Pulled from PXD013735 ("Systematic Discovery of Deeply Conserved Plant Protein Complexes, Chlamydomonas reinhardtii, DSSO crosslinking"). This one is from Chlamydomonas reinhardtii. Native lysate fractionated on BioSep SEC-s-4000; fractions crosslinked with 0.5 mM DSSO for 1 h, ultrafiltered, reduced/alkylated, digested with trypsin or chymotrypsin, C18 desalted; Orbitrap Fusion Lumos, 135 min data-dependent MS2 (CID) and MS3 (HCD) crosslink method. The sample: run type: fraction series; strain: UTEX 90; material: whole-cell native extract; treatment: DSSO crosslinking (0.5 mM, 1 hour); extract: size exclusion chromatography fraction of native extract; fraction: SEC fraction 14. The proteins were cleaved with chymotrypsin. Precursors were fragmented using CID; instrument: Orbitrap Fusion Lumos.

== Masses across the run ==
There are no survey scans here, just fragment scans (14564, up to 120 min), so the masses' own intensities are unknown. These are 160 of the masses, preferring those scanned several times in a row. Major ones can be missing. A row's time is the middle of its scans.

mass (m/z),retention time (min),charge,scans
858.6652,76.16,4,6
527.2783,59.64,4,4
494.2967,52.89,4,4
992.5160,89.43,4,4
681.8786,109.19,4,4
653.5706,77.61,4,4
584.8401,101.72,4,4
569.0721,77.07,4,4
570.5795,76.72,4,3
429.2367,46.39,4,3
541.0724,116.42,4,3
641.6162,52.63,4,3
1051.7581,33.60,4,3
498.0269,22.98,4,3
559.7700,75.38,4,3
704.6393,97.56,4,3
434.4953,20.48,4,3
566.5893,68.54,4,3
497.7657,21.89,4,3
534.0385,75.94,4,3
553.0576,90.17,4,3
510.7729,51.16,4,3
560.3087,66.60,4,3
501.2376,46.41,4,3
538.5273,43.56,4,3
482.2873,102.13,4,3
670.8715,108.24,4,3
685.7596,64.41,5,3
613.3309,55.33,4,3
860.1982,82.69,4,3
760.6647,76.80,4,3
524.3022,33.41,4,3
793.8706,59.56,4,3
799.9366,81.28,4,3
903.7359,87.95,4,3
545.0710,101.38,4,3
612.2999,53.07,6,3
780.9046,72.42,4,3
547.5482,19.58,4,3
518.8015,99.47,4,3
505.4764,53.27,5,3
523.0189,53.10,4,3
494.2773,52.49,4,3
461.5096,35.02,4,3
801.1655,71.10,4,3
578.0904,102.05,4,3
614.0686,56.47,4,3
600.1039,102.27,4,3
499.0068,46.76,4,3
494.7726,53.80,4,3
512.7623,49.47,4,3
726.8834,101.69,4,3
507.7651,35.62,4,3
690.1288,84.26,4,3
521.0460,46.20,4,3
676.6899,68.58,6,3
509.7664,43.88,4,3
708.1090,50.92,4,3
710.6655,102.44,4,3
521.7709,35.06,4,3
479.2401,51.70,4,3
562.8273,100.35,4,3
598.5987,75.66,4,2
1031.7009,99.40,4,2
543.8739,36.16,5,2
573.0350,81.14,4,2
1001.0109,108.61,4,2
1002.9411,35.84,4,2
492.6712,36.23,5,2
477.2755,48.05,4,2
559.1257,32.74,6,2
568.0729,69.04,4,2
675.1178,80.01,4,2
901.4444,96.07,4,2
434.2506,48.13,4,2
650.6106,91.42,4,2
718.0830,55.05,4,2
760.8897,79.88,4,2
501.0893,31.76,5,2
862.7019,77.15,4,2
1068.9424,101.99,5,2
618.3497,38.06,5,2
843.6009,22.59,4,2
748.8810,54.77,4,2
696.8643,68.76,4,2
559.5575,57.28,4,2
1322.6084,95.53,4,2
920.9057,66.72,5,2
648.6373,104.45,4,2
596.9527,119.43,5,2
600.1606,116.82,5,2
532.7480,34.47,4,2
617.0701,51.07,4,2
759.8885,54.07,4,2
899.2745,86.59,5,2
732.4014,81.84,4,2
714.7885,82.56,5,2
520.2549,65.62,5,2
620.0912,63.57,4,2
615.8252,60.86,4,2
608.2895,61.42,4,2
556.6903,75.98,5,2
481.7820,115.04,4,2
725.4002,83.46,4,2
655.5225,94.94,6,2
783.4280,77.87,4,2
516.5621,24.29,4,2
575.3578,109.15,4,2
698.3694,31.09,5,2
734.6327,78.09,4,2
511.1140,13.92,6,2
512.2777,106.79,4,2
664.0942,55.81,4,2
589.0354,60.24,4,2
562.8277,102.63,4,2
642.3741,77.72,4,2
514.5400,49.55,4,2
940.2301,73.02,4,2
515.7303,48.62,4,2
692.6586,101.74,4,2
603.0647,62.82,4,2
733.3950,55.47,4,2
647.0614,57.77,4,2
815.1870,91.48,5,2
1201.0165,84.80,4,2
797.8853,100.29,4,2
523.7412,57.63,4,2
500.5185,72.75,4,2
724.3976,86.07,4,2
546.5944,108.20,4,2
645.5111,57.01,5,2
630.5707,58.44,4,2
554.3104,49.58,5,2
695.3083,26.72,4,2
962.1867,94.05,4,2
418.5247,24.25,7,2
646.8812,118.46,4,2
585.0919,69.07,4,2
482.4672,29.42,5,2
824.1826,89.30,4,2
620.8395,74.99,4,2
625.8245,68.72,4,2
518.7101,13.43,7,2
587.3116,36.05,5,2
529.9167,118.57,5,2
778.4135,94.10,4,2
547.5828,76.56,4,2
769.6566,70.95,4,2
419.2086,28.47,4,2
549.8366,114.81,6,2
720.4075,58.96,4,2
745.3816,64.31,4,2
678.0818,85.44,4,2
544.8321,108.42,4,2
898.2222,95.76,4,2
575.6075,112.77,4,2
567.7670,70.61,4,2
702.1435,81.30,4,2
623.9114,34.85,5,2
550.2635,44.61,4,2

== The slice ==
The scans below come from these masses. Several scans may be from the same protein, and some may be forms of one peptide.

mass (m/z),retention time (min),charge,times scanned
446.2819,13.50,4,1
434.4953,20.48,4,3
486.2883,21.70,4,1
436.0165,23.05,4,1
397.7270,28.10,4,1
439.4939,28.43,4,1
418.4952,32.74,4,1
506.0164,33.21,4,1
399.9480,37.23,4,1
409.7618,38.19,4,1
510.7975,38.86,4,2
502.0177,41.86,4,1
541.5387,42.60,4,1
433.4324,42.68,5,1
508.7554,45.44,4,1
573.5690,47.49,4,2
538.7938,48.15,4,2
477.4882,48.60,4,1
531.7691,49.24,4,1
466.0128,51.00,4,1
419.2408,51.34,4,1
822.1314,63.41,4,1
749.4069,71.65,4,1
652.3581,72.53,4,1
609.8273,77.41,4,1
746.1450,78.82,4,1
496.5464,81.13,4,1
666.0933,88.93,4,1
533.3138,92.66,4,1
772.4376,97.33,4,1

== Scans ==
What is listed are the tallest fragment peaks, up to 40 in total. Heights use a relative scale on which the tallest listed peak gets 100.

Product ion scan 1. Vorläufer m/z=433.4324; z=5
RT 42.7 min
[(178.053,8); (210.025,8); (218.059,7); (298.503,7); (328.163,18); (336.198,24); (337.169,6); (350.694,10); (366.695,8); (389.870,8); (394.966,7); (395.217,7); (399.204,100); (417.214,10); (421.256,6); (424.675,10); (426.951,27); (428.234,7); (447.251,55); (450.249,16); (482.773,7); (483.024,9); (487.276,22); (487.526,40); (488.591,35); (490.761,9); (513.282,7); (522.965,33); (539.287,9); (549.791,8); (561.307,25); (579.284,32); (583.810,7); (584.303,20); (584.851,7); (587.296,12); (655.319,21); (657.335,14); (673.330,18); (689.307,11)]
Best candidate: GC[Carbamidomethyl]LKGALDGGLDIPHNEKRL (0.90)
Annotated peaks:
m/z 447.25: y7^2
m/z 298.50: y7^3
m/z 336.20: y8^3 +I
m/z 561.31: y9^2 +D
m/z 450.25: y12^3 +GGL
m/z 488.59: y13^3 +D
m/z 218.06: b2 +GC[Carbamidomethyl]
m/z 587.30: b6
m/z 350.69: b7^2 +L
m/z 579.28: b12^2
m/z 399.20: b8-H2O^2

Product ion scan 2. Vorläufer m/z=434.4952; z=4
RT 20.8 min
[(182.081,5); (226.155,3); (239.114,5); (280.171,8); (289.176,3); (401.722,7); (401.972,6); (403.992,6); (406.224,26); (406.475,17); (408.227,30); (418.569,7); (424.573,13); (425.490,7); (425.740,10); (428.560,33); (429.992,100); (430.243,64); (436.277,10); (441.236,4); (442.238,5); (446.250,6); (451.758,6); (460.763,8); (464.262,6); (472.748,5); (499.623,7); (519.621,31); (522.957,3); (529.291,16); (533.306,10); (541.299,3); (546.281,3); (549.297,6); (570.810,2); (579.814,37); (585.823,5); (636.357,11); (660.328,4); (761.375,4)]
Best candidate: HTPKLTLEQRRENL (0.99)
Annotated peaks:
m/z 408.23: y6^2
m/z 472.75: y7^2 +E
m/z 529.29: y8^2 +L
m/z 579.81: y9^2 +T
m/z 636.36: y10^2 +L
m/z 424.57: y10^3
m/z 499.62: y12^3 +PK
m/z 533.31: y13^3 +T
m/z 239.11: b2 +HT
m/z 464.26: b4 +PK
m/z 289.18: b5^2 +L
m/z 460.76: b8^2 +TLE
m/z 570.81: y9-H2O^2
m/z 446.25: b4-H2O
m/z 280.17: b5-H2O^2
m/z 451.76: b8-H2O^2
m/z 429.99: precursor-H2O^4
m/z 430.24: precursor-NH3^4
m/z 226.16: int(PK)

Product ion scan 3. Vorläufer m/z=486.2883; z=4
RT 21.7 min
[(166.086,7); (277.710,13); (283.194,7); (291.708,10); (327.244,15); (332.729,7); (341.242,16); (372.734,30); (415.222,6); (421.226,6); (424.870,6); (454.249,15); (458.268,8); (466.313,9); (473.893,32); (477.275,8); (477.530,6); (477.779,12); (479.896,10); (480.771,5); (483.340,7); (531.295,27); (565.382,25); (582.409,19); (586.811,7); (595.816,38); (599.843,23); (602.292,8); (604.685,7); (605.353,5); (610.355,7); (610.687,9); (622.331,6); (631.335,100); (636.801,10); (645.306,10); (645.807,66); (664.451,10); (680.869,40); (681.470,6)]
Best candidate: KRVVVVAETSEVKQEKL (0.99)
Annotated peaks:
m/z 372.73: y6^2
m/z 480.77: y8^2 +SE
m/z 531.30: y9^2 +T
m/z 595.82: y10^2 +E
m/z 631.34: y11^2 +A
m/z 421.23: y11^3
m/z 680.87: y12^2 +V
m/z 454.25: y12^3
m/z 605.35: y16^3
m/z 483.34: b4
m/z 582.41: b5 +V
m/z 291.71: b5^2
m/z 681.47: b6 +V
m/z 341.24: b6^2
m/z 599.84: b11^2
m/z 586.81: y10-H2O^2
m/z 622.33: y11-H2O^2
m/z 466.31: b4-NH3
m/z 565.38: b5-NH3
m/z 283.19: b5-NH3^2
m/z 664.45: b6-NH3
m/z 332.73: b6-NH3^2

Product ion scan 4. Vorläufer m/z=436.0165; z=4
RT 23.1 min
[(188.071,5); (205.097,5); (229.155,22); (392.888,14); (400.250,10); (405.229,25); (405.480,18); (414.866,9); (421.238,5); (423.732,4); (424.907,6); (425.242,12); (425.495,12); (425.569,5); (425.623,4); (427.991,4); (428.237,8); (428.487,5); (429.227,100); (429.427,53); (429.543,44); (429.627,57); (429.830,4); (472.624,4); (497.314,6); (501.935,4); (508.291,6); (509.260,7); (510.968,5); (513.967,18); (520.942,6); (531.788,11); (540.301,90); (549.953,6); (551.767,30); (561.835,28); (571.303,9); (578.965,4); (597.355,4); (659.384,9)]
Best candidate: none found

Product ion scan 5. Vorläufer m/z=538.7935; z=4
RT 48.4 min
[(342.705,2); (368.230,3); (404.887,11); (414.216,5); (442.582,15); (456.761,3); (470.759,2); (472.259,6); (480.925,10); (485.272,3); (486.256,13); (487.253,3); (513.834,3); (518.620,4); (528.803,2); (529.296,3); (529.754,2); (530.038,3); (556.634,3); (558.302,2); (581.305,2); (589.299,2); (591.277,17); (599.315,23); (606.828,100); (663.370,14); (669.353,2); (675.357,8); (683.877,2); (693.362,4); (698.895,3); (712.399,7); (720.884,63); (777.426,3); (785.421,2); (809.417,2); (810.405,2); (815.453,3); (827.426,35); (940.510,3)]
Best candidate: KGALDGGLDIPHNEKRLVGY (0.90)
Annotated peaks:
m/z 368.23: y6^2
m/z 558.30: y9^2 +HNE
m/z 606.83: y10^2 +P
m/z 404.89: y10^3
m/z 663.37: y11^2 +I
m/z 442.58: y11^3
m/z 720.88: y12^2 +D
m/z 480.93: y12^3
m/z 777.43: y13^2 +L
m/z 518.62: y13^3
m/z 556.63: y15^3 +GG
m/z 675.36: y19^3
m/z 485.27: b5
m/z 599.32: b7 +GG
m/z 712.40: b8 +L
m/z 827.43: b9 +D
m/z 414.22: b9^2
m/z 940.51: b10 +I
m/z 470.76: b10^2
m/z 581.31: b7-H2O
m/z 809.42: b9-H2O
m/z 810.41: b9-NH3

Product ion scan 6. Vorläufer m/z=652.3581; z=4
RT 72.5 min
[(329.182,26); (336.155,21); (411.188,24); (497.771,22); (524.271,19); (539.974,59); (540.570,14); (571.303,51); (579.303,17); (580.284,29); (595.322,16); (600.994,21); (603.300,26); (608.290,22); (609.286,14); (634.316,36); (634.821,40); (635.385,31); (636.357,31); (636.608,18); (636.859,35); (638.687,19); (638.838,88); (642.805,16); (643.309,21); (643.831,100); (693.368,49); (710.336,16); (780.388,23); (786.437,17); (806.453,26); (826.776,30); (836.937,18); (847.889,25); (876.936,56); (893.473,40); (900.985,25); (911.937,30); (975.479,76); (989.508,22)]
Best candidate: KSM[Oxidation]GVNLKDARVEVEKIIGRGSGF (0.90)
Annotated peaks:
m/z 580.28: y6
m/z 693.37: y7 +I
m/z 806.45: y8 +I
m/z 539.97: y15^3
m/z 826.78: y23^3
m/z 989.51: b9
m/z 836.94: b15^2
m/z 900.99: b16^2 +K
m/z 600.99: b16^3
m/z 638.69: b17^3 +I
m/z 636.36: precursor-CH4SO^4
m/z 636.61: precursor-CH4SO^4 iso1
m/z 636.86: precursor-CH4SO^4 iso2

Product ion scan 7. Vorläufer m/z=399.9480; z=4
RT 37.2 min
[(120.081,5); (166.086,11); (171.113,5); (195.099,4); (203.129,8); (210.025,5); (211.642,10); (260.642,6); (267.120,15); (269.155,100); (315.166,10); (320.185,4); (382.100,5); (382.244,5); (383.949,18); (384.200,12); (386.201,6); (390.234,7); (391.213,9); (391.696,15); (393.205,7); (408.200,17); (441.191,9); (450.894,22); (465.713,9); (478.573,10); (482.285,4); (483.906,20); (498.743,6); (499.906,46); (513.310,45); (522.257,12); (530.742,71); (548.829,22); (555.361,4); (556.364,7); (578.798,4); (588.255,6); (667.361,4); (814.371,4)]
Best candidate: VM[Oxidation]GHLLDYDDKKF (0.99)
Annotated peaks:
m/z 166.09: y1 +F
m/z 211.64: y3^2 +KK
m/z 269.16: y4^2 +D
m/z 408.20: y6^2 +YD
m/z 465.71: y7^2 +D
m/z 522.26: y8^2 +L
m/z 578.80: y9^2 +L
m/z 386.20: y9^3
m/z 450.89: y11^3 +GH
m/z 499.91: y12^3 +M[Oxidation]
m/z 441.19: b4
m/z 667.36: b6 +LL
m/z 391.70: b7^2 +D
m/z 530.74: b9^2 +YD
m/z 588.26: b10^2 +D
m/z 203.13: y3-NH3^2
m/z 260.64: y4-NH3^2
m/z 383.95: precursor-CH4SO^4
m/z 120.08: Imm-F
m/z 384.20: precursor-CH4SO^4 iso1

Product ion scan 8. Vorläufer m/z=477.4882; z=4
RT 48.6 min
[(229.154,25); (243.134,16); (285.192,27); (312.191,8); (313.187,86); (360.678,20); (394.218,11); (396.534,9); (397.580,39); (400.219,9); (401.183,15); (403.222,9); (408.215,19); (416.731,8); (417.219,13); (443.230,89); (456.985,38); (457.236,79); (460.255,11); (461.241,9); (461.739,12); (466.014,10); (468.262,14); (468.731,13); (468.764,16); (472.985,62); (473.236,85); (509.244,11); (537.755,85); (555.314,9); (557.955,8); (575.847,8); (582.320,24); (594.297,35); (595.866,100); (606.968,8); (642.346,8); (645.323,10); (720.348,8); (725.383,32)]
Best candidate: AM[Oxidation]RFPTIGFDKAAM[Oxidation]RY (0.60)
Annotated peaks:
m/z 509.24: y8^2
m/z 537.76: y9^2 +G
m/z 594.30: y10^2 +I
m/z 396.53: y10^3
m/z 720.35: b6
m/z 360.68: b6^2
m/z 417.22: b7^2 +I
m/z 408.22: b7-H2O^2
m/z 472.99: precursor-H2O^4
m/z 473.24: precursor-NH3^4
m/z 312.19: int(PTI)

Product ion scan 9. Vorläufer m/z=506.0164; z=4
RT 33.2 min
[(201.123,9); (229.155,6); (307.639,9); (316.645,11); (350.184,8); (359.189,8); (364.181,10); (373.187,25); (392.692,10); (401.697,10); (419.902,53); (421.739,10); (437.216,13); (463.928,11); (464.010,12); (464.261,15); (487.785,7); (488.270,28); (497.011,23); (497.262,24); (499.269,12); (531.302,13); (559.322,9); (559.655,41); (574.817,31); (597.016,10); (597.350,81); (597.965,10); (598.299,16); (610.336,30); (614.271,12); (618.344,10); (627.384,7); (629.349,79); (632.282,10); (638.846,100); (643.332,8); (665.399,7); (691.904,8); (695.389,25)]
Best candidate: ERM[Oxidation]AQIGASSAESRASKIL (0.90)
Annotated peaks:
m/z 487.79: y9^2
m/z 531.30: y10^2 +S
m/z 574.82: y11^2 +S
m/z 610.34: y12^2 +A
m/z 638.85: y13^2 +G
m/z 695.39: y14^2 +I
m/z 463.93: y14^3
m/z 632.28: b5
m/z 316.65: b5^2
m/z 373.19: b6^2 +I
m/z 401.70: b7^2 +G
m/z 437.22: b8^2 +A
m/z 614.27: b5-H2O
m/z 307.64: b5-H2O^2
m/z 364.18: b6-H2O^2
m/z 392.69: b7-H2O^2
m/z 464.26: y14^3 iso1

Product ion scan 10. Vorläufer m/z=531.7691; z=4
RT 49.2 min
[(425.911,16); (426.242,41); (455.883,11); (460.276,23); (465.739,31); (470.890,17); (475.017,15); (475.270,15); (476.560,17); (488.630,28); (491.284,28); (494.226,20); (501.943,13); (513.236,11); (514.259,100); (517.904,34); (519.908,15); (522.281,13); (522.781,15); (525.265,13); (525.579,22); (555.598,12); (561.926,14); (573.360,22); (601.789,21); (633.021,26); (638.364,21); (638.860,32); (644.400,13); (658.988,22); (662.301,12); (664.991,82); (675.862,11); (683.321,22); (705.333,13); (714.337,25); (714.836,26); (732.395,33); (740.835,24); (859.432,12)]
Best candidate: AKGKPIM[Oxidation]TDEDYDALKAEL (0.90)
Annotated peaks:
m/z 460.28: y4
m/z 573.36: y5 +L
m/z 644.40: y6 +A
m/z 601.79: b11^2
m/z 683.32: b12^2 +Y
m/z 455.88: b12^3
m/z 740.84: b13^2 +D
m/z 494.23: b13^3
m/z 517.90: b14^3 +A
m/z 555.60: b15^3 +L
m/z 664.99: b18^3 +KAE

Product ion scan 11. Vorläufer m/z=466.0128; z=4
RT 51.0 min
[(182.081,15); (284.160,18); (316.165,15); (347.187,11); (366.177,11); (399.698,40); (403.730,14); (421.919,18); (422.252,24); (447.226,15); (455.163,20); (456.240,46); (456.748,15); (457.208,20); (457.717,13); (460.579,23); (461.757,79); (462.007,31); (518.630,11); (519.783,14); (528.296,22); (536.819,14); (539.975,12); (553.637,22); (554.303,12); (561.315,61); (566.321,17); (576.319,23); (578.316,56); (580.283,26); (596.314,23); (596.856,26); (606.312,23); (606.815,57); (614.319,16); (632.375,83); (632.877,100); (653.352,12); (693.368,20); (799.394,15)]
Against scan 6, the neutral mass is about 745.38 Da lighter. The peaks in common include that scan's y6, y7 and y15^3. Shifted by that mass, divided by the ion's charge: scan 6's b16^2 to 528.30 (b9^2 here), y23^3 to 578.32 (y16^3 here).
Best candidate: KDARVEVEKIIGRGSGF (0.90)
Annotated peaks:
m/z 580.28: y6
m/z 693.37: y7 +I
m/z 347.19: y7^2
m/z 403.73: y8^2 +I
m/z 539.98: y15^3
m/z 578.32: y16^3 +D
m/z 528.30: b9^2
m/z 519.78: b9-NH3^2
m/z 576.32: b10-NH3^2
m/z 632.38: b11-H2O^2
m/z 461.76: precursor-NH3^4
m/z 462.01: precursor-NH3^4 iso1
m/z 632.88: b11-H2O^2 iso1

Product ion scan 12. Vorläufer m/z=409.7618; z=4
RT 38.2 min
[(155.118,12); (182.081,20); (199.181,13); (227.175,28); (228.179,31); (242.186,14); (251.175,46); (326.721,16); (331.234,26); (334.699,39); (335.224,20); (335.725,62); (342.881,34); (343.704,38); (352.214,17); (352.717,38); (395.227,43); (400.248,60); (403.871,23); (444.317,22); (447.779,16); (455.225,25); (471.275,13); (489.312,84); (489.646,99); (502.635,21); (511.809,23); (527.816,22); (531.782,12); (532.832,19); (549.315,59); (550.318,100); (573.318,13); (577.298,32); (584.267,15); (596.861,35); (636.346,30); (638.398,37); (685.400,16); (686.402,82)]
Best candidate: AVPRKAKEAIGAIAKL (0.90)
Annotated peaks:
m/z 331.23: y3 +AKL
m/z 444.32: y4 +I
m/z 489.31: y14^3
m/z 532.83: b10^2
m/z 596.86: b12^2 +GA
m/z 242.19: y2-H2O
m/z 489.65: y14^3 iso1

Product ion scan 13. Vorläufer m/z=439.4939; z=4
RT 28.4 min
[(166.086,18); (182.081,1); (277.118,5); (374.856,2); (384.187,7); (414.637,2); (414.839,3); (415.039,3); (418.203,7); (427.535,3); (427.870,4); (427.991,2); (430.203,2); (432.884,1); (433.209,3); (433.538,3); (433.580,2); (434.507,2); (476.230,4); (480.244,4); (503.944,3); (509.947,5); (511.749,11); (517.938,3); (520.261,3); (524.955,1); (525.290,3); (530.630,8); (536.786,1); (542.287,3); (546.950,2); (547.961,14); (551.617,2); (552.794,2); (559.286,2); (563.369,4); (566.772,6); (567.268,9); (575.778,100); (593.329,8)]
Best candidate: no reliable match

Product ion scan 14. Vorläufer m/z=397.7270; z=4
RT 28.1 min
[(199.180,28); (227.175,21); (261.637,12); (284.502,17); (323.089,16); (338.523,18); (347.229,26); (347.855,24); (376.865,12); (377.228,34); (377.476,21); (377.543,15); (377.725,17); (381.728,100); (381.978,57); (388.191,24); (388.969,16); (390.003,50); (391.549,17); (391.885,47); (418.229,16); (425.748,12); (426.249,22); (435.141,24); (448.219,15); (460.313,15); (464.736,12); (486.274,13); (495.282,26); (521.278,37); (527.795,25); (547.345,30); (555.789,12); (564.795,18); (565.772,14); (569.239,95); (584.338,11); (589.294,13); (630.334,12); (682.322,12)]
Best candidate: M[Oxidation]SKTNRPPLSLSKL (0.90)
Annotated peaks:
m/z 347.23: y3 +SKL
m/z 460.31: y4 +L
m/z 547.35: y5 +S
m/z 464.74: b8^2
m/z 521.28: b9^2 +L
m/z 347.86: b9^3
m/z 564.80: b10^2 +S
m/z 376.87: b10^3
m/z 486.27: b13^3 +LSK
m/z 555.79: b10-H2O^2
m/z 381.73: precursor-CH4SO^4
m/z 381.98: precursor-CH4SO^4 iso1

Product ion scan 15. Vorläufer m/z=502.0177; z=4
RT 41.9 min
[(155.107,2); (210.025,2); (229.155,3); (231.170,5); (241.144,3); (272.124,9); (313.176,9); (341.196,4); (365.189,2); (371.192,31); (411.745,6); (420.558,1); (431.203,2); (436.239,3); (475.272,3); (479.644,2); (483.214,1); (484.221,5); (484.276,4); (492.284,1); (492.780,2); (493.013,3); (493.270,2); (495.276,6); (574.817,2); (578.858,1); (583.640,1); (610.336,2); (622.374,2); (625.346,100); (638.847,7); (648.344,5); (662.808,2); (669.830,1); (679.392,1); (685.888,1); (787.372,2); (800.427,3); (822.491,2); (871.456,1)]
Against scan 9, this peptide measures about 15.99 Da lighter. The peaks in common include that scan's y11^2, y12^2 and y13^2. Moved by the same mass, divided by the ion's charge: scan 9's b6^2 to 365.19.
Best candidate: ERMAQIGASSAESRASKIL (0.60)
Annotated peaks:
m/z 574.82: y11^2
m/z 610.34: y12^2 +A
m/z 638.85: y13^2 +G
m/z 365.19: b6^2

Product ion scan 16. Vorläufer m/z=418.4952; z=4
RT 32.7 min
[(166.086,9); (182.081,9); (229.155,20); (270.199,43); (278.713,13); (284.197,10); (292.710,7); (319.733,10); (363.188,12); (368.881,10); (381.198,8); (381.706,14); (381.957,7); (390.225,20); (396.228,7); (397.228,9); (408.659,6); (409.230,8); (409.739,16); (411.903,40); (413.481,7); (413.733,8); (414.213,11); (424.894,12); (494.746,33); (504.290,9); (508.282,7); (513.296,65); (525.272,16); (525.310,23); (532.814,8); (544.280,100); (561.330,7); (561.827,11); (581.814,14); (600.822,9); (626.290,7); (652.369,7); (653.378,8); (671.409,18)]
Best candidate: KKTLIVVSHDRDFL (0.90)
Annotated peaks:
m/z 494.75: y8^2
m/z 544.28: y9^2 +V
m/z 363.19: y9^3
m/z 600.82: y10^2 +I
m/z 292.71: b5^2
m/z 284.20: b5-NH3^2

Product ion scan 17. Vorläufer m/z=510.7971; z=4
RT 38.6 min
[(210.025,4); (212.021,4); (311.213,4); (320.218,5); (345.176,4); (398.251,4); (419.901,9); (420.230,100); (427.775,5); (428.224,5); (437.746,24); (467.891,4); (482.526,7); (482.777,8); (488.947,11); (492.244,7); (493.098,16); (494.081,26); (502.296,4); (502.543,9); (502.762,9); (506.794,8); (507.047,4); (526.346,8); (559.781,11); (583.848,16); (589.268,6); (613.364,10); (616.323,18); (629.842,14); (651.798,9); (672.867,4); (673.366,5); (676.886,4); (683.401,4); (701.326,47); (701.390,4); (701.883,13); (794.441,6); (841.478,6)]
Best candidate: GRAIKLGIIEDTTNRNRL (0.90)
Annotated peaks:
m/z 437.75: y7^2
m/z 559.78: y9^2 +ED
m/z 616.32: y10^2 +I
m/z 672.87: y11^2 +I
m/z 398.25: b4
m/z 526.35: b5 +K
m/z 320.22: b6^2 +L
m/z 583.85: b11^2
m/z 311.21: b6-H2O^2
m/z 673.37: y11^2 iso1

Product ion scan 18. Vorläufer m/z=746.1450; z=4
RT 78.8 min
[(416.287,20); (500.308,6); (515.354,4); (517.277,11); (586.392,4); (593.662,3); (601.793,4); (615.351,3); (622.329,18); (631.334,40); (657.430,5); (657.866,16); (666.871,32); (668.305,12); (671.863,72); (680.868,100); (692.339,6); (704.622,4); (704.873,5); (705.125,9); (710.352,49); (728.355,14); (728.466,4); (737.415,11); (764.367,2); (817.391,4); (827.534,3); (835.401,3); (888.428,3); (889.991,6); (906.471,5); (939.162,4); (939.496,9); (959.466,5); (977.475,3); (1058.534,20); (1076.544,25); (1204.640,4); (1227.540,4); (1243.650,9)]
Best candidate: unidentified

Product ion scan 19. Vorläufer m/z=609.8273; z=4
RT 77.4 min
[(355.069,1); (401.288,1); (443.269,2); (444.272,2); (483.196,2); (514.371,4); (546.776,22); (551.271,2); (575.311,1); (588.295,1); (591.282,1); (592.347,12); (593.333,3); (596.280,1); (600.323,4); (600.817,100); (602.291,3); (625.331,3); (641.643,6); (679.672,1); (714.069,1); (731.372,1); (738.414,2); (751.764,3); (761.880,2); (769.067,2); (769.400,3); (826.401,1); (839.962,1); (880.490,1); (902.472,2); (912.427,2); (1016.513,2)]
Best candidate: TC[Carbamidomethyl]RPGRPVNQQDIEGDVIRLL (0.90)
Annotated peaks:
m/z 401.29: y3 +RLL
m/z 514.37: y4 +I
m/z 761.88: b13^2
m/z 826.40: b14^2 +E
m/z 551.27: b14^3
m/z 912.43: b16^2 +GD
m/z 641.64: b17^3 +V
m/z 731.37: b19^3 +IR
m/z 769.07: b20^3 +L
m/z 769.40: b20^3 iso1

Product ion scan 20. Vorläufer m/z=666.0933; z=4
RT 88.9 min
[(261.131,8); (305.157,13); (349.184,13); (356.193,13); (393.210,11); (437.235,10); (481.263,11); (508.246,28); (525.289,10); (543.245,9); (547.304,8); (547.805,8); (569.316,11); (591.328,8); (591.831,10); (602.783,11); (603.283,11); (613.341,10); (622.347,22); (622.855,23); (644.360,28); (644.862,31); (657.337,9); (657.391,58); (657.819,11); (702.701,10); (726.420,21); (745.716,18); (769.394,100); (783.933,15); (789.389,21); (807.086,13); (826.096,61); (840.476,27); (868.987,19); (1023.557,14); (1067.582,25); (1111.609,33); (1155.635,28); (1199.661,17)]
Best candidate: NAGLAEVDPDLFDIIEKEKNRQF (0.90)
Annotated peaks:
m/z 702.70: y17^3
m/z 745.72: y18^3 +E
m/z 769.39: y19^3 +A
m/z 807.09: y20^3 +L
m/z 826.10: y21^3 +G
m/z 356.19: b4
m/z 644.36: y10-NH3^2
m/z 644.86: y10-NH3^2 iso1

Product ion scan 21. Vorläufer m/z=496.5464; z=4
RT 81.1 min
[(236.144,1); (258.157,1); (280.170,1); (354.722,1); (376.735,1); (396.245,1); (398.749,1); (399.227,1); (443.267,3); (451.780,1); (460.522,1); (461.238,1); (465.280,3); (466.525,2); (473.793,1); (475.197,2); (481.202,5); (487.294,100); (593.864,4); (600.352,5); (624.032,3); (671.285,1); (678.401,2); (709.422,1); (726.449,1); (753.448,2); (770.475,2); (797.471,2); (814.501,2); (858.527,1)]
Best candidate: LADDRILPSLPKLIGKSF (0.60)
Annotated peaks:
m/z 593.86: y11^2
m/z 396.25: y11^3
m/z 600.35: y16^3
m/z 624.03: y17^3 +A
m/z 399.23: b7^2

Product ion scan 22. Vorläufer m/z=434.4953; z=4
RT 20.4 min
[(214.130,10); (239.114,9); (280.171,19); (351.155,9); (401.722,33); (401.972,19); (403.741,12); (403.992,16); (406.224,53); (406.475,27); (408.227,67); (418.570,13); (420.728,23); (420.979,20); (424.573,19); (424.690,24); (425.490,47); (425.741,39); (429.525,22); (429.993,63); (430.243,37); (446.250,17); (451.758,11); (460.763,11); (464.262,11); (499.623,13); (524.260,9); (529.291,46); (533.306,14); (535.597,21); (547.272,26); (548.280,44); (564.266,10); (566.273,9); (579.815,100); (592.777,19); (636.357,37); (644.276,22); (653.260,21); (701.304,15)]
The same precursor as scan 2 and at about the same time. Recurring here: that scan's b8^2, y6^2, y8^2, y9^2, y10^2, y10^3, y12^3 and y13^3.
Best candidate: HTPKLTLEQRRENL (0.90)
Annotated peaks:
m/z 408.23: y6^2
m/z 529.29: y8^2 +LE
m/z 579.82: y9^2 +T
m/z 636.36: y10^2 +L
m/z 424.57: y10^3
m/z 499.62: y12^3 +PK
m/z 533.31: y13^3 +T
m/z 239.11: b2 +HT
m/z 464.26: b4 +PK
m/z 460.76: b8^2
m/z 446.25: b4-H2O
m/z 280.17: b5-H2O^2
m/z 451.76: b8-H2O^2
m/z 429.99: precursor-H2O^4
m/z 430.24: precursor-NH3^4

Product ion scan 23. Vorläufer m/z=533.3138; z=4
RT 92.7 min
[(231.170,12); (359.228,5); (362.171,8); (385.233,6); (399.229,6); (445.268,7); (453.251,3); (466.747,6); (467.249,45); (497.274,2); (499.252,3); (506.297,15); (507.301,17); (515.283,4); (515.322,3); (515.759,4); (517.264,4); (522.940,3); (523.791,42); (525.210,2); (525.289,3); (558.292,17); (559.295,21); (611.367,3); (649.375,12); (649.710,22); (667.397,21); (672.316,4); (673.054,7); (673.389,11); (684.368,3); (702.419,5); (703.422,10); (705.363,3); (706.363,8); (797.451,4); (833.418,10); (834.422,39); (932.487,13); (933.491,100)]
Best candidate: LADDRILPSLPKLIGKSFF (0.60)
Annotated peaks:
m/z 667.40: y12^2
m/z 445.27: y12^3
m/z 649.38: y17^3
m/z 673.05: y18^3 +A
m/z 684.37: b6
m/z 797.45: b7 +L
m/z 399.23: b7^2
m/z 649.71: y17^3 iso1
m/z 673.39: y18^3 iso1

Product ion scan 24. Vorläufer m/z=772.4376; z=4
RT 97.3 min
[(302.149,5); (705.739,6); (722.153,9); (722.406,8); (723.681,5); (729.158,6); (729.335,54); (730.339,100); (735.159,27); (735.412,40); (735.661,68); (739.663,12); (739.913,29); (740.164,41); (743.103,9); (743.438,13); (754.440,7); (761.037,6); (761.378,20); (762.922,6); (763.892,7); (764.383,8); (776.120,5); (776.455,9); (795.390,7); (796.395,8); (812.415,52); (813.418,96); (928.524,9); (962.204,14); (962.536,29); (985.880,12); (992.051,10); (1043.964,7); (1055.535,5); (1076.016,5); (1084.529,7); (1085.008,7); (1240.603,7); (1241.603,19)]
Best candidate: no confident match

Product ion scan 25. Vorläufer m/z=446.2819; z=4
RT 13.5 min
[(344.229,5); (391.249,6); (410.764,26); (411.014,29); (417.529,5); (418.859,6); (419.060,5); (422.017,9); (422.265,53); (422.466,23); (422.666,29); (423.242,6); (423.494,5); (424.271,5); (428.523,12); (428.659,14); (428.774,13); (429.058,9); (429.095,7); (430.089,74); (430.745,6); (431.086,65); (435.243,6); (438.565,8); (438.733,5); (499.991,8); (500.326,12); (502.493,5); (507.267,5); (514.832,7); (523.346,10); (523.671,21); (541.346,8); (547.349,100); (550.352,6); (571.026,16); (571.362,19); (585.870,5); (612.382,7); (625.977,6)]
Best candidate: AAAAAKKAAAAAKKKAKAAA (0.90)
Annotated peaks:
m/z 344.23: y7^2
m/z 514.83: y11^2
m/z 550.35: y12^2 +A
m/z 585.87: y13^2 +A
m/z 499.99: y16^3 +AKK
m/z 523.67: y17^3 +A
m/z 547.35: y18^3 +A
m/z 410.76: y18^4
m/z 571.03: y19^3 +A
m/z 428.52: y19^4
m/z 612.38: b7
m/z 541.35: b18^3
m/z 411.01: y18^4 iso1
m/z 428.77: y19^4 iso1
m/z 500.33: y16^3 iso1
m/z 571.36: y19^3 iso1

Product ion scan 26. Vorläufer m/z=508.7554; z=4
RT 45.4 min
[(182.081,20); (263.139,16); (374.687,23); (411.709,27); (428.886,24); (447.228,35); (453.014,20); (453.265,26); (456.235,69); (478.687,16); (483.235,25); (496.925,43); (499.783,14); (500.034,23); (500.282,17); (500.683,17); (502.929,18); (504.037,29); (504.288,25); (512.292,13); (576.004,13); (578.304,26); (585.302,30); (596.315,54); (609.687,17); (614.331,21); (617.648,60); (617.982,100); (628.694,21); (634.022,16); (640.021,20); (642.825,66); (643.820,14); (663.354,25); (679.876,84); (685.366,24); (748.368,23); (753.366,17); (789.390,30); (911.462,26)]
Best candidate: LRKPSDVTEEEYQKFY (0.90)
Annotated peaks:
m/z 182.08: y1 +Y
m/z 585.30: y4 +QKF
m/z 748.37: y5 +Y
m/z 374.69: y5^2
m/z 578.30: b10^2
m/z 642.83: b11^2 +E
m/z 428.89: b11^3
m/z 483.24: b12^3 +Y
m/z 617.65: b15^3 +QKF
m/z 617.98: b15^3 iso1

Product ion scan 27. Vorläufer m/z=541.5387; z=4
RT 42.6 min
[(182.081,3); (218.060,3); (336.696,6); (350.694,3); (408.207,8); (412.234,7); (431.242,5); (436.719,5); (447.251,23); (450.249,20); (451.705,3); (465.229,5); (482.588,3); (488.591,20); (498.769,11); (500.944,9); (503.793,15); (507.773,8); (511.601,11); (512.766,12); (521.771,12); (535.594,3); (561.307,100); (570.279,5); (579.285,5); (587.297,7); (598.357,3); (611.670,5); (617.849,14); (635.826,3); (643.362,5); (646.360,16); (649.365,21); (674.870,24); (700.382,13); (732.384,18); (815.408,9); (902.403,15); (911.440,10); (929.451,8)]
Same neutral mass as scan 1, in a different charge state and at about the same time. Recurring here: that scan's b2, b6, b7^2, b12^2, y7^2, y9^2, y12^3 and y13^3.
Best candidate: GC[Carbamidomethyl]LKGALDGGLDIPHNEKRL (0.99)
Annotated peaks:
m/z 447.25: y7^2
m/z 503.79: y8^2 +I
m/z 561.31: y9^2 +D
m/z 617.85: y10^2 +L
m/z 412.23: y10^3
m/z 646.36: y11^2 +G
m/z 431.24: y11^3
m/z 674.87: y12^2 +G
m/z 450.25: y12^3
m/z 732.38: y13^2 +D
m/z 488.59: y13^3
m/z 611.67: y17^3
m/z 649.37: y18^3 +L
m/z 218.06: b2 +GC[Carbamidomethyl]
m/z 587.30: b6
m/z 700.38: b7 +L
m/z 350.69: b7^2
m/z 815.41: b8 +D
m/z 408.21: b8^2
m/z 436.72: b9^2 +G
m/z 929.45: b10 +G
m/z 465.23: b10^2
m/z 521.77: b11^2 +L
m/z 579.29: b12^2 +D
m/z 635.83: b13^2 +I
m/z 911.44: b10-H2O
m/z 512.77: b11-H2O^2

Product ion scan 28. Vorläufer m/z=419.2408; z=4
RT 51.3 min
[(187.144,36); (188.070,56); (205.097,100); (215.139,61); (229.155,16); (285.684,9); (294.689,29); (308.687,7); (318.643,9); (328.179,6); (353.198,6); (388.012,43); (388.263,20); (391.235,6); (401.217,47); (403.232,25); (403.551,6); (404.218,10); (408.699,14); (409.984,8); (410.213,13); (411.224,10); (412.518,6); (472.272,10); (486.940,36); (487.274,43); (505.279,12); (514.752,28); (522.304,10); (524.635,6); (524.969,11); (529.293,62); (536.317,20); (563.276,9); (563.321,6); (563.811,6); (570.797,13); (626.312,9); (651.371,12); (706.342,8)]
Best candidate: TLKSSVNIERLHLY selected as M+1 (0.65)
Annotated peaks:
m/z 472.27: y7^2
m/z 529.29: y8^2 +N
m/z 353.20: y8^3
m/z 486.94: y12^3
m/z 524.64: y13^3 +L
m/z 215.14: b2 +TL
m/z 308.69: b6^2
m/z 187.14: a2
m/z 487.27: y12^3 iso1
m/z 524.97: y13^3 iso1

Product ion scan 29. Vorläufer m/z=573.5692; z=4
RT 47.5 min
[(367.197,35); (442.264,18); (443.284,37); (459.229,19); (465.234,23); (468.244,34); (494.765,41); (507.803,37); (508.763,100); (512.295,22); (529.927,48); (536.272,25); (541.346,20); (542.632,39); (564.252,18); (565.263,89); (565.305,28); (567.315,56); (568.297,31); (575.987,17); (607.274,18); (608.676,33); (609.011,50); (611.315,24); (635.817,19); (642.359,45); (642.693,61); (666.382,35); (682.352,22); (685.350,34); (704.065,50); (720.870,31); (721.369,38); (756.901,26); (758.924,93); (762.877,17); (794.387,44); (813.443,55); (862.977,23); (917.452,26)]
Best candidate: QGVKVSNRLATTPC[Carbamidomethyl]IVVTGKY (0.90)
Annotated peaks:
m/z 367.20: y3 +GKY
m/z 468.24: y4 +T
m/z 567.32: y5 +V
m/z 666.38: y6 +V
m/z 756.90: b14^2
m/z 813.44: b15^2 +I
m/z 542.63: b15^3
m/z 862.98: b16^2 +V
m/z 608.68: b17^3 +V
m/z 642.36: b18^3 +T
m/z 704.07: b20^3 +GK
m/z 611.32: y11-NH3^2
m/z 609.01: b17^3 iso1
m/z 642.69: b18^3 iso1

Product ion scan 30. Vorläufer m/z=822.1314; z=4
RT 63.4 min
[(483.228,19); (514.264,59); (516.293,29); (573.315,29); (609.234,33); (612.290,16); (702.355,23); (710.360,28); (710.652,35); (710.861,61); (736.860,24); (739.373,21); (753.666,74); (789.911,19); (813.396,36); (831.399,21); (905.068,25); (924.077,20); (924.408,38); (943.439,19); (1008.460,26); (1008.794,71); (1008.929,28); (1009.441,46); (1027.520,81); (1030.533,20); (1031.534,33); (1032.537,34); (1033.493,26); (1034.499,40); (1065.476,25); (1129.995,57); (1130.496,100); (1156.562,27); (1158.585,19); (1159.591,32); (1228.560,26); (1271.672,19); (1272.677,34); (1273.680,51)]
Best candidate: GLDKHYPGQTEPDGEDYNIEPVEEGPRPF (0.90)
Annotated peaks:
m/z 516.29: y4
m/z 573.32: y5 +G
m/z 702.36: y6 +E
m/z 831.40: y7 +E
m/z 1027.52: y9 +PV
m/z 514.26: y9^2
m/z 1156.56: y10 +E
m/z 1008.93: b18^2
m/z 1065.48: b19^2 +I
m/z 710.65: b19^3
m/z 1130.00: b20^2 +E
m/z 753.67: b20^3
m/z 905.07: b24^3
m/z 924.08: b25^3 +G
m/z 1008.46: b27^3 +PR
m/z 813.40: y7-H2O
m/z 924.41: b25^3 iso1
m/z 1008.79: b27^3 iso1
m/z 1130.50: b20^2 iso1

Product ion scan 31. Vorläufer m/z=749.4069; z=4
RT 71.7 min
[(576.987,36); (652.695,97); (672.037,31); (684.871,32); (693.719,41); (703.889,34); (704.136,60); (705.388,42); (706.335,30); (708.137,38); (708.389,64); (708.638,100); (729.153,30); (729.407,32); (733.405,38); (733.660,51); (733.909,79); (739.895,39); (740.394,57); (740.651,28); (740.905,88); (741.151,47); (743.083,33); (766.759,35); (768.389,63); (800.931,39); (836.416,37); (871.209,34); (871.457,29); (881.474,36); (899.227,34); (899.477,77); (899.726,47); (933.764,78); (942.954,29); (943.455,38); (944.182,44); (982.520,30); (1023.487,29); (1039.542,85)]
Best candidate: IRDRGIGM[Oxidation]TKDDLIKNLGTIAKSGTSAF (0.90)
Annotated peaks:
m/z 768.39: y8
m/z 881.47: y9 +I
m/z 982.52: y10 +T
m/z 1039.54: y11 +G
m/z 800.93: b14^2
m/z 576.99: b15^3 +K
m/z 652.70: b17^3 +NL
m/z 705.39: b19^3 +GT
m/z 743.08: b20^3 +I
m/z 766.76: b21^3 +A
m/z 733.41: precursor-CH4SO^4
m/z 733.66: precursor-CH4SO^4 iso1
m/z 733.91: precursor-CH4SO^4 iso2

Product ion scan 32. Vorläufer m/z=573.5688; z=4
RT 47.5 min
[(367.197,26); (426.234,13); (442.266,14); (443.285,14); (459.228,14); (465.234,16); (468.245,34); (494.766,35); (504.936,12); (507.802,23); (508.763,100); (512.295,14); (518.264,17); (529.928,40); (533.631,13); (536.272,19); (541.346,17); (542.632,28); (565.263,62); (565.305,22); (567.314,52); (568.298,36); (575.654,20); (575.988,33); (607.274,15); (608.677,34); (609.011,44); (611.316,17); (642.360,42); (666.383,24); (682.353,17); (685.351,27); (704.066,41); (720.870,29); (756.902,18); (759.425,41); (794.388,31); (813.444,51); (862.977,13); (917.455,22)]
The same precursor as scan 29 and at about the same time. Shared peaks include that scan's b16^2, b17^3, b18^3, b20^3, y3, y4, y5 and y6.
Best candidate: QGVKVSNRLATTPC[Carbamidomethyl]IVVTGKY (0.90)
Annotated peaks:
m/z 367.20: y3 +GKY
m/z 468.25: y4 +T
m/z 567.31: y5 +V
m/z 666.38: y6 +V
m/z 756.90: b14^2
m/z 504.94: b14^3
m/z 813.44: b15^2 +I
m/z 542.63: b15^3
m/z 862.98: b16^2 +V
m/z 575.65: b16^3
m/z 608.68: b17^3 +V
m/z 642.36: b18^3 +T
m/z 704.07: b20^3 +GK
m/z 611.32: y11-NH3^2
m/z 575.99: b16^3 iso1
m/z 609.01: b17^3 iso1

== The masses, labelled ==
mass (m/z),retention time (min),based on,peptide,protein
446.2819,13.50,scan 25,AAAAAKKAAAAAKKKAKAAA,Uncharacterized protein (A8ITK6)
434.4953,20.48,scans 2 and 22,HTPKLTLEQRRENL,Large ribosomal subunit protein uL18 C-terminal eukaryotes domain-containing protein (A8HP55)
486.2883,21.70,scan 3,KRVVVVAETSEVKQEKL,Uncharacterized protein (A8ITK6)
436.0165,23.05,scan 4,unknown,-
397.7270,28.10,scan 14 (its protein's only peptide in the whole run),M[Oxidation]SKTNRPPLSLSKL,Large ribosomal subunit protein uL15/eL18 domain-containing protein (A8IKZ2) (rests on one peptide)
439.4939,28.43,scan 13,unknown,-
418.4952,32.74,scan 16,KKTLIVVSHDRDFL,ABC transporter domain-containing protein (A0A2K3E754)
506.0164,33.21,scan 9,ERM[Oxidation]AQIGASSAESRASKIL,ABC transporter domain-containing protein (A0A2K3E754)
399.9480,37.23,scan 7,VM[Oxidation]GHLLDYDDKKF,HSP90B
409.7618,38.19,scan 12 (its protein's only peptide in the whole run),AVPRKAKEAIGAIAKL,UTP-monosaccharide-1-phosphate uridylyltransferase (A0A2K3CY14) (rests on one peptide)
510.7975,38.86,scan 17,GRAIKLGIIEDTTNRNRL,HSP90B
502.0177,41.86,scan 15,ERMAQIGASSAESRASKIL (uncertain),"ABC transporter domain-containing protein (A0A2K3E754), if the peptide is right"
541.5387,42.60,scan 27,GC[Carbamidomethyl]LKGALDGGLDIPHNEKRL,Large ribosomal subunit protein uL18 C-terminal eukaryotes domain-containing protein (A8HP55)
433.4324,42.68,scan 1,GC[Carbamidomethyl]LKGALDGGLDIPHNEKRL,Large ribosomal subunit protein uL18 C-terminal eukaryotes domain-containing protein (A8HP55)
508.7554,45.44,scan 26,LRKPSDVTEEEYQKFY,HSP90B
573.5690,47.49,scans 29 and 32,QGVKVSNRLATTPC[Carbamidomethyl]IVVTGKY,HSP90B
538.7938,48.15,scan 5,KGALDGGLDIPHNEKRLVGY,Large ribosomal subunit protein uL18 C-terminal eukaryotes domain-containing protein (A8HP55)
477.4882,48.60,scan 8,AM[Oxidation]RFPTIGFDKAAM[Oxidation]RY (uncertain),"shmt, if the peptide is right"
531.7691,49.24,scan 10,AKGKPIM[Oxidation]TDEDYDALKAEL,Uncharacterized protein (A8ITK6)
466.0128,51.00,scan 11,KDARVEVEKIIGRGSGF,Clp R domain-containing protein (A0A2K3CMT5)
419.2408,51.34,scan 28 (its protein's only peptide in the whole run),TLKSSVNIERLHLY selected as M+1 (uncertain),"Uncharacterized protein (A0A2K3D3S9), if the peptide is right (rests on one peptide)"
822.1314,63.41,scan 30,GLDKHYPGQTEPDGEDYNIEPVEEGPRPF,Large ribosomal subunit protein uL18 C-terminal eukaryotes domain-containing protein (A8HP55)
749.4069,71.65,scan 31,IRDRGIGM[Oxidation]TKDDLIKNLGTIAKSGTSAF,HSP90B
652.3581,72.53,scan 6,KSM[Oxidation]GVNLKDARVEVEKIIGRGSGF,Clp R domain-containing protein (A0A2K3CMT5)
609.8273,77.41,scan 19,TC[Carbamidomethyl]RPGRPVNQQDIEGDVIRLL,Uncharacterized protein (A0A2K3D1X5)
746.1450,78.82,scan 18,unknown,-
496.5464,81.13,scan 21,LADDRILPSLPKLIGKSF (uncertain),"Ribosomal protein L1 (A8I645), if the peptide is right"
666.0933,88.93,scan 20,NAGLAEVDPDLFDIIEKEKNRQF,shmt
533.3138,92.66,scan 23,LADDRILPSLPKLIGKSFF (uncertain),"Ribosomal protein L1 (A8I645), if the peptide is right"
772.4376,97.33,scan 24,unknown,-

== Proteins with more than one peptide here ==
- Scans 1, 2, 5, 22, 27 and 30: 4 peptides of Large ribosomal subunit protein uL18 C-terminal eukaryotes domain-containing protein (CHLRE_14g621450v5, A8HP55). These scans cover residues 114-142, 161-183 and 268-281 of its 293 residues.
- Scans 3, 10 and 25: 3 peptides of Uncharacterized protein (CHLRE_07g340200v5, A8ITK6). These scans cover residues 135-153 and 297-333 of its 333 residues.
- Scans 6 and 11: 2 peptides of Clp R domain-containing protein (CHLRE_43g760497v5, A0A2K3CMT5). These scans cover residues 123-146 of its 271 residues.
- Scans 7, 17, 26, 29, 31 and 32: 5 peptides of Heat shock protein 90B (HSP90B, A0A220IUF1). These scans cover residues 145-172, 347-362, 514-531, 601-613 and 658-678 of its 819 residues.
- Scans 9 and 16: 2 peptides of ABC transporter domain-containing protein (CHLRE_01g034950v5, A0A2K3E754). These scans cover residues 304-322 and 385-398 of its 740 residues. Scan 15 may belong here too.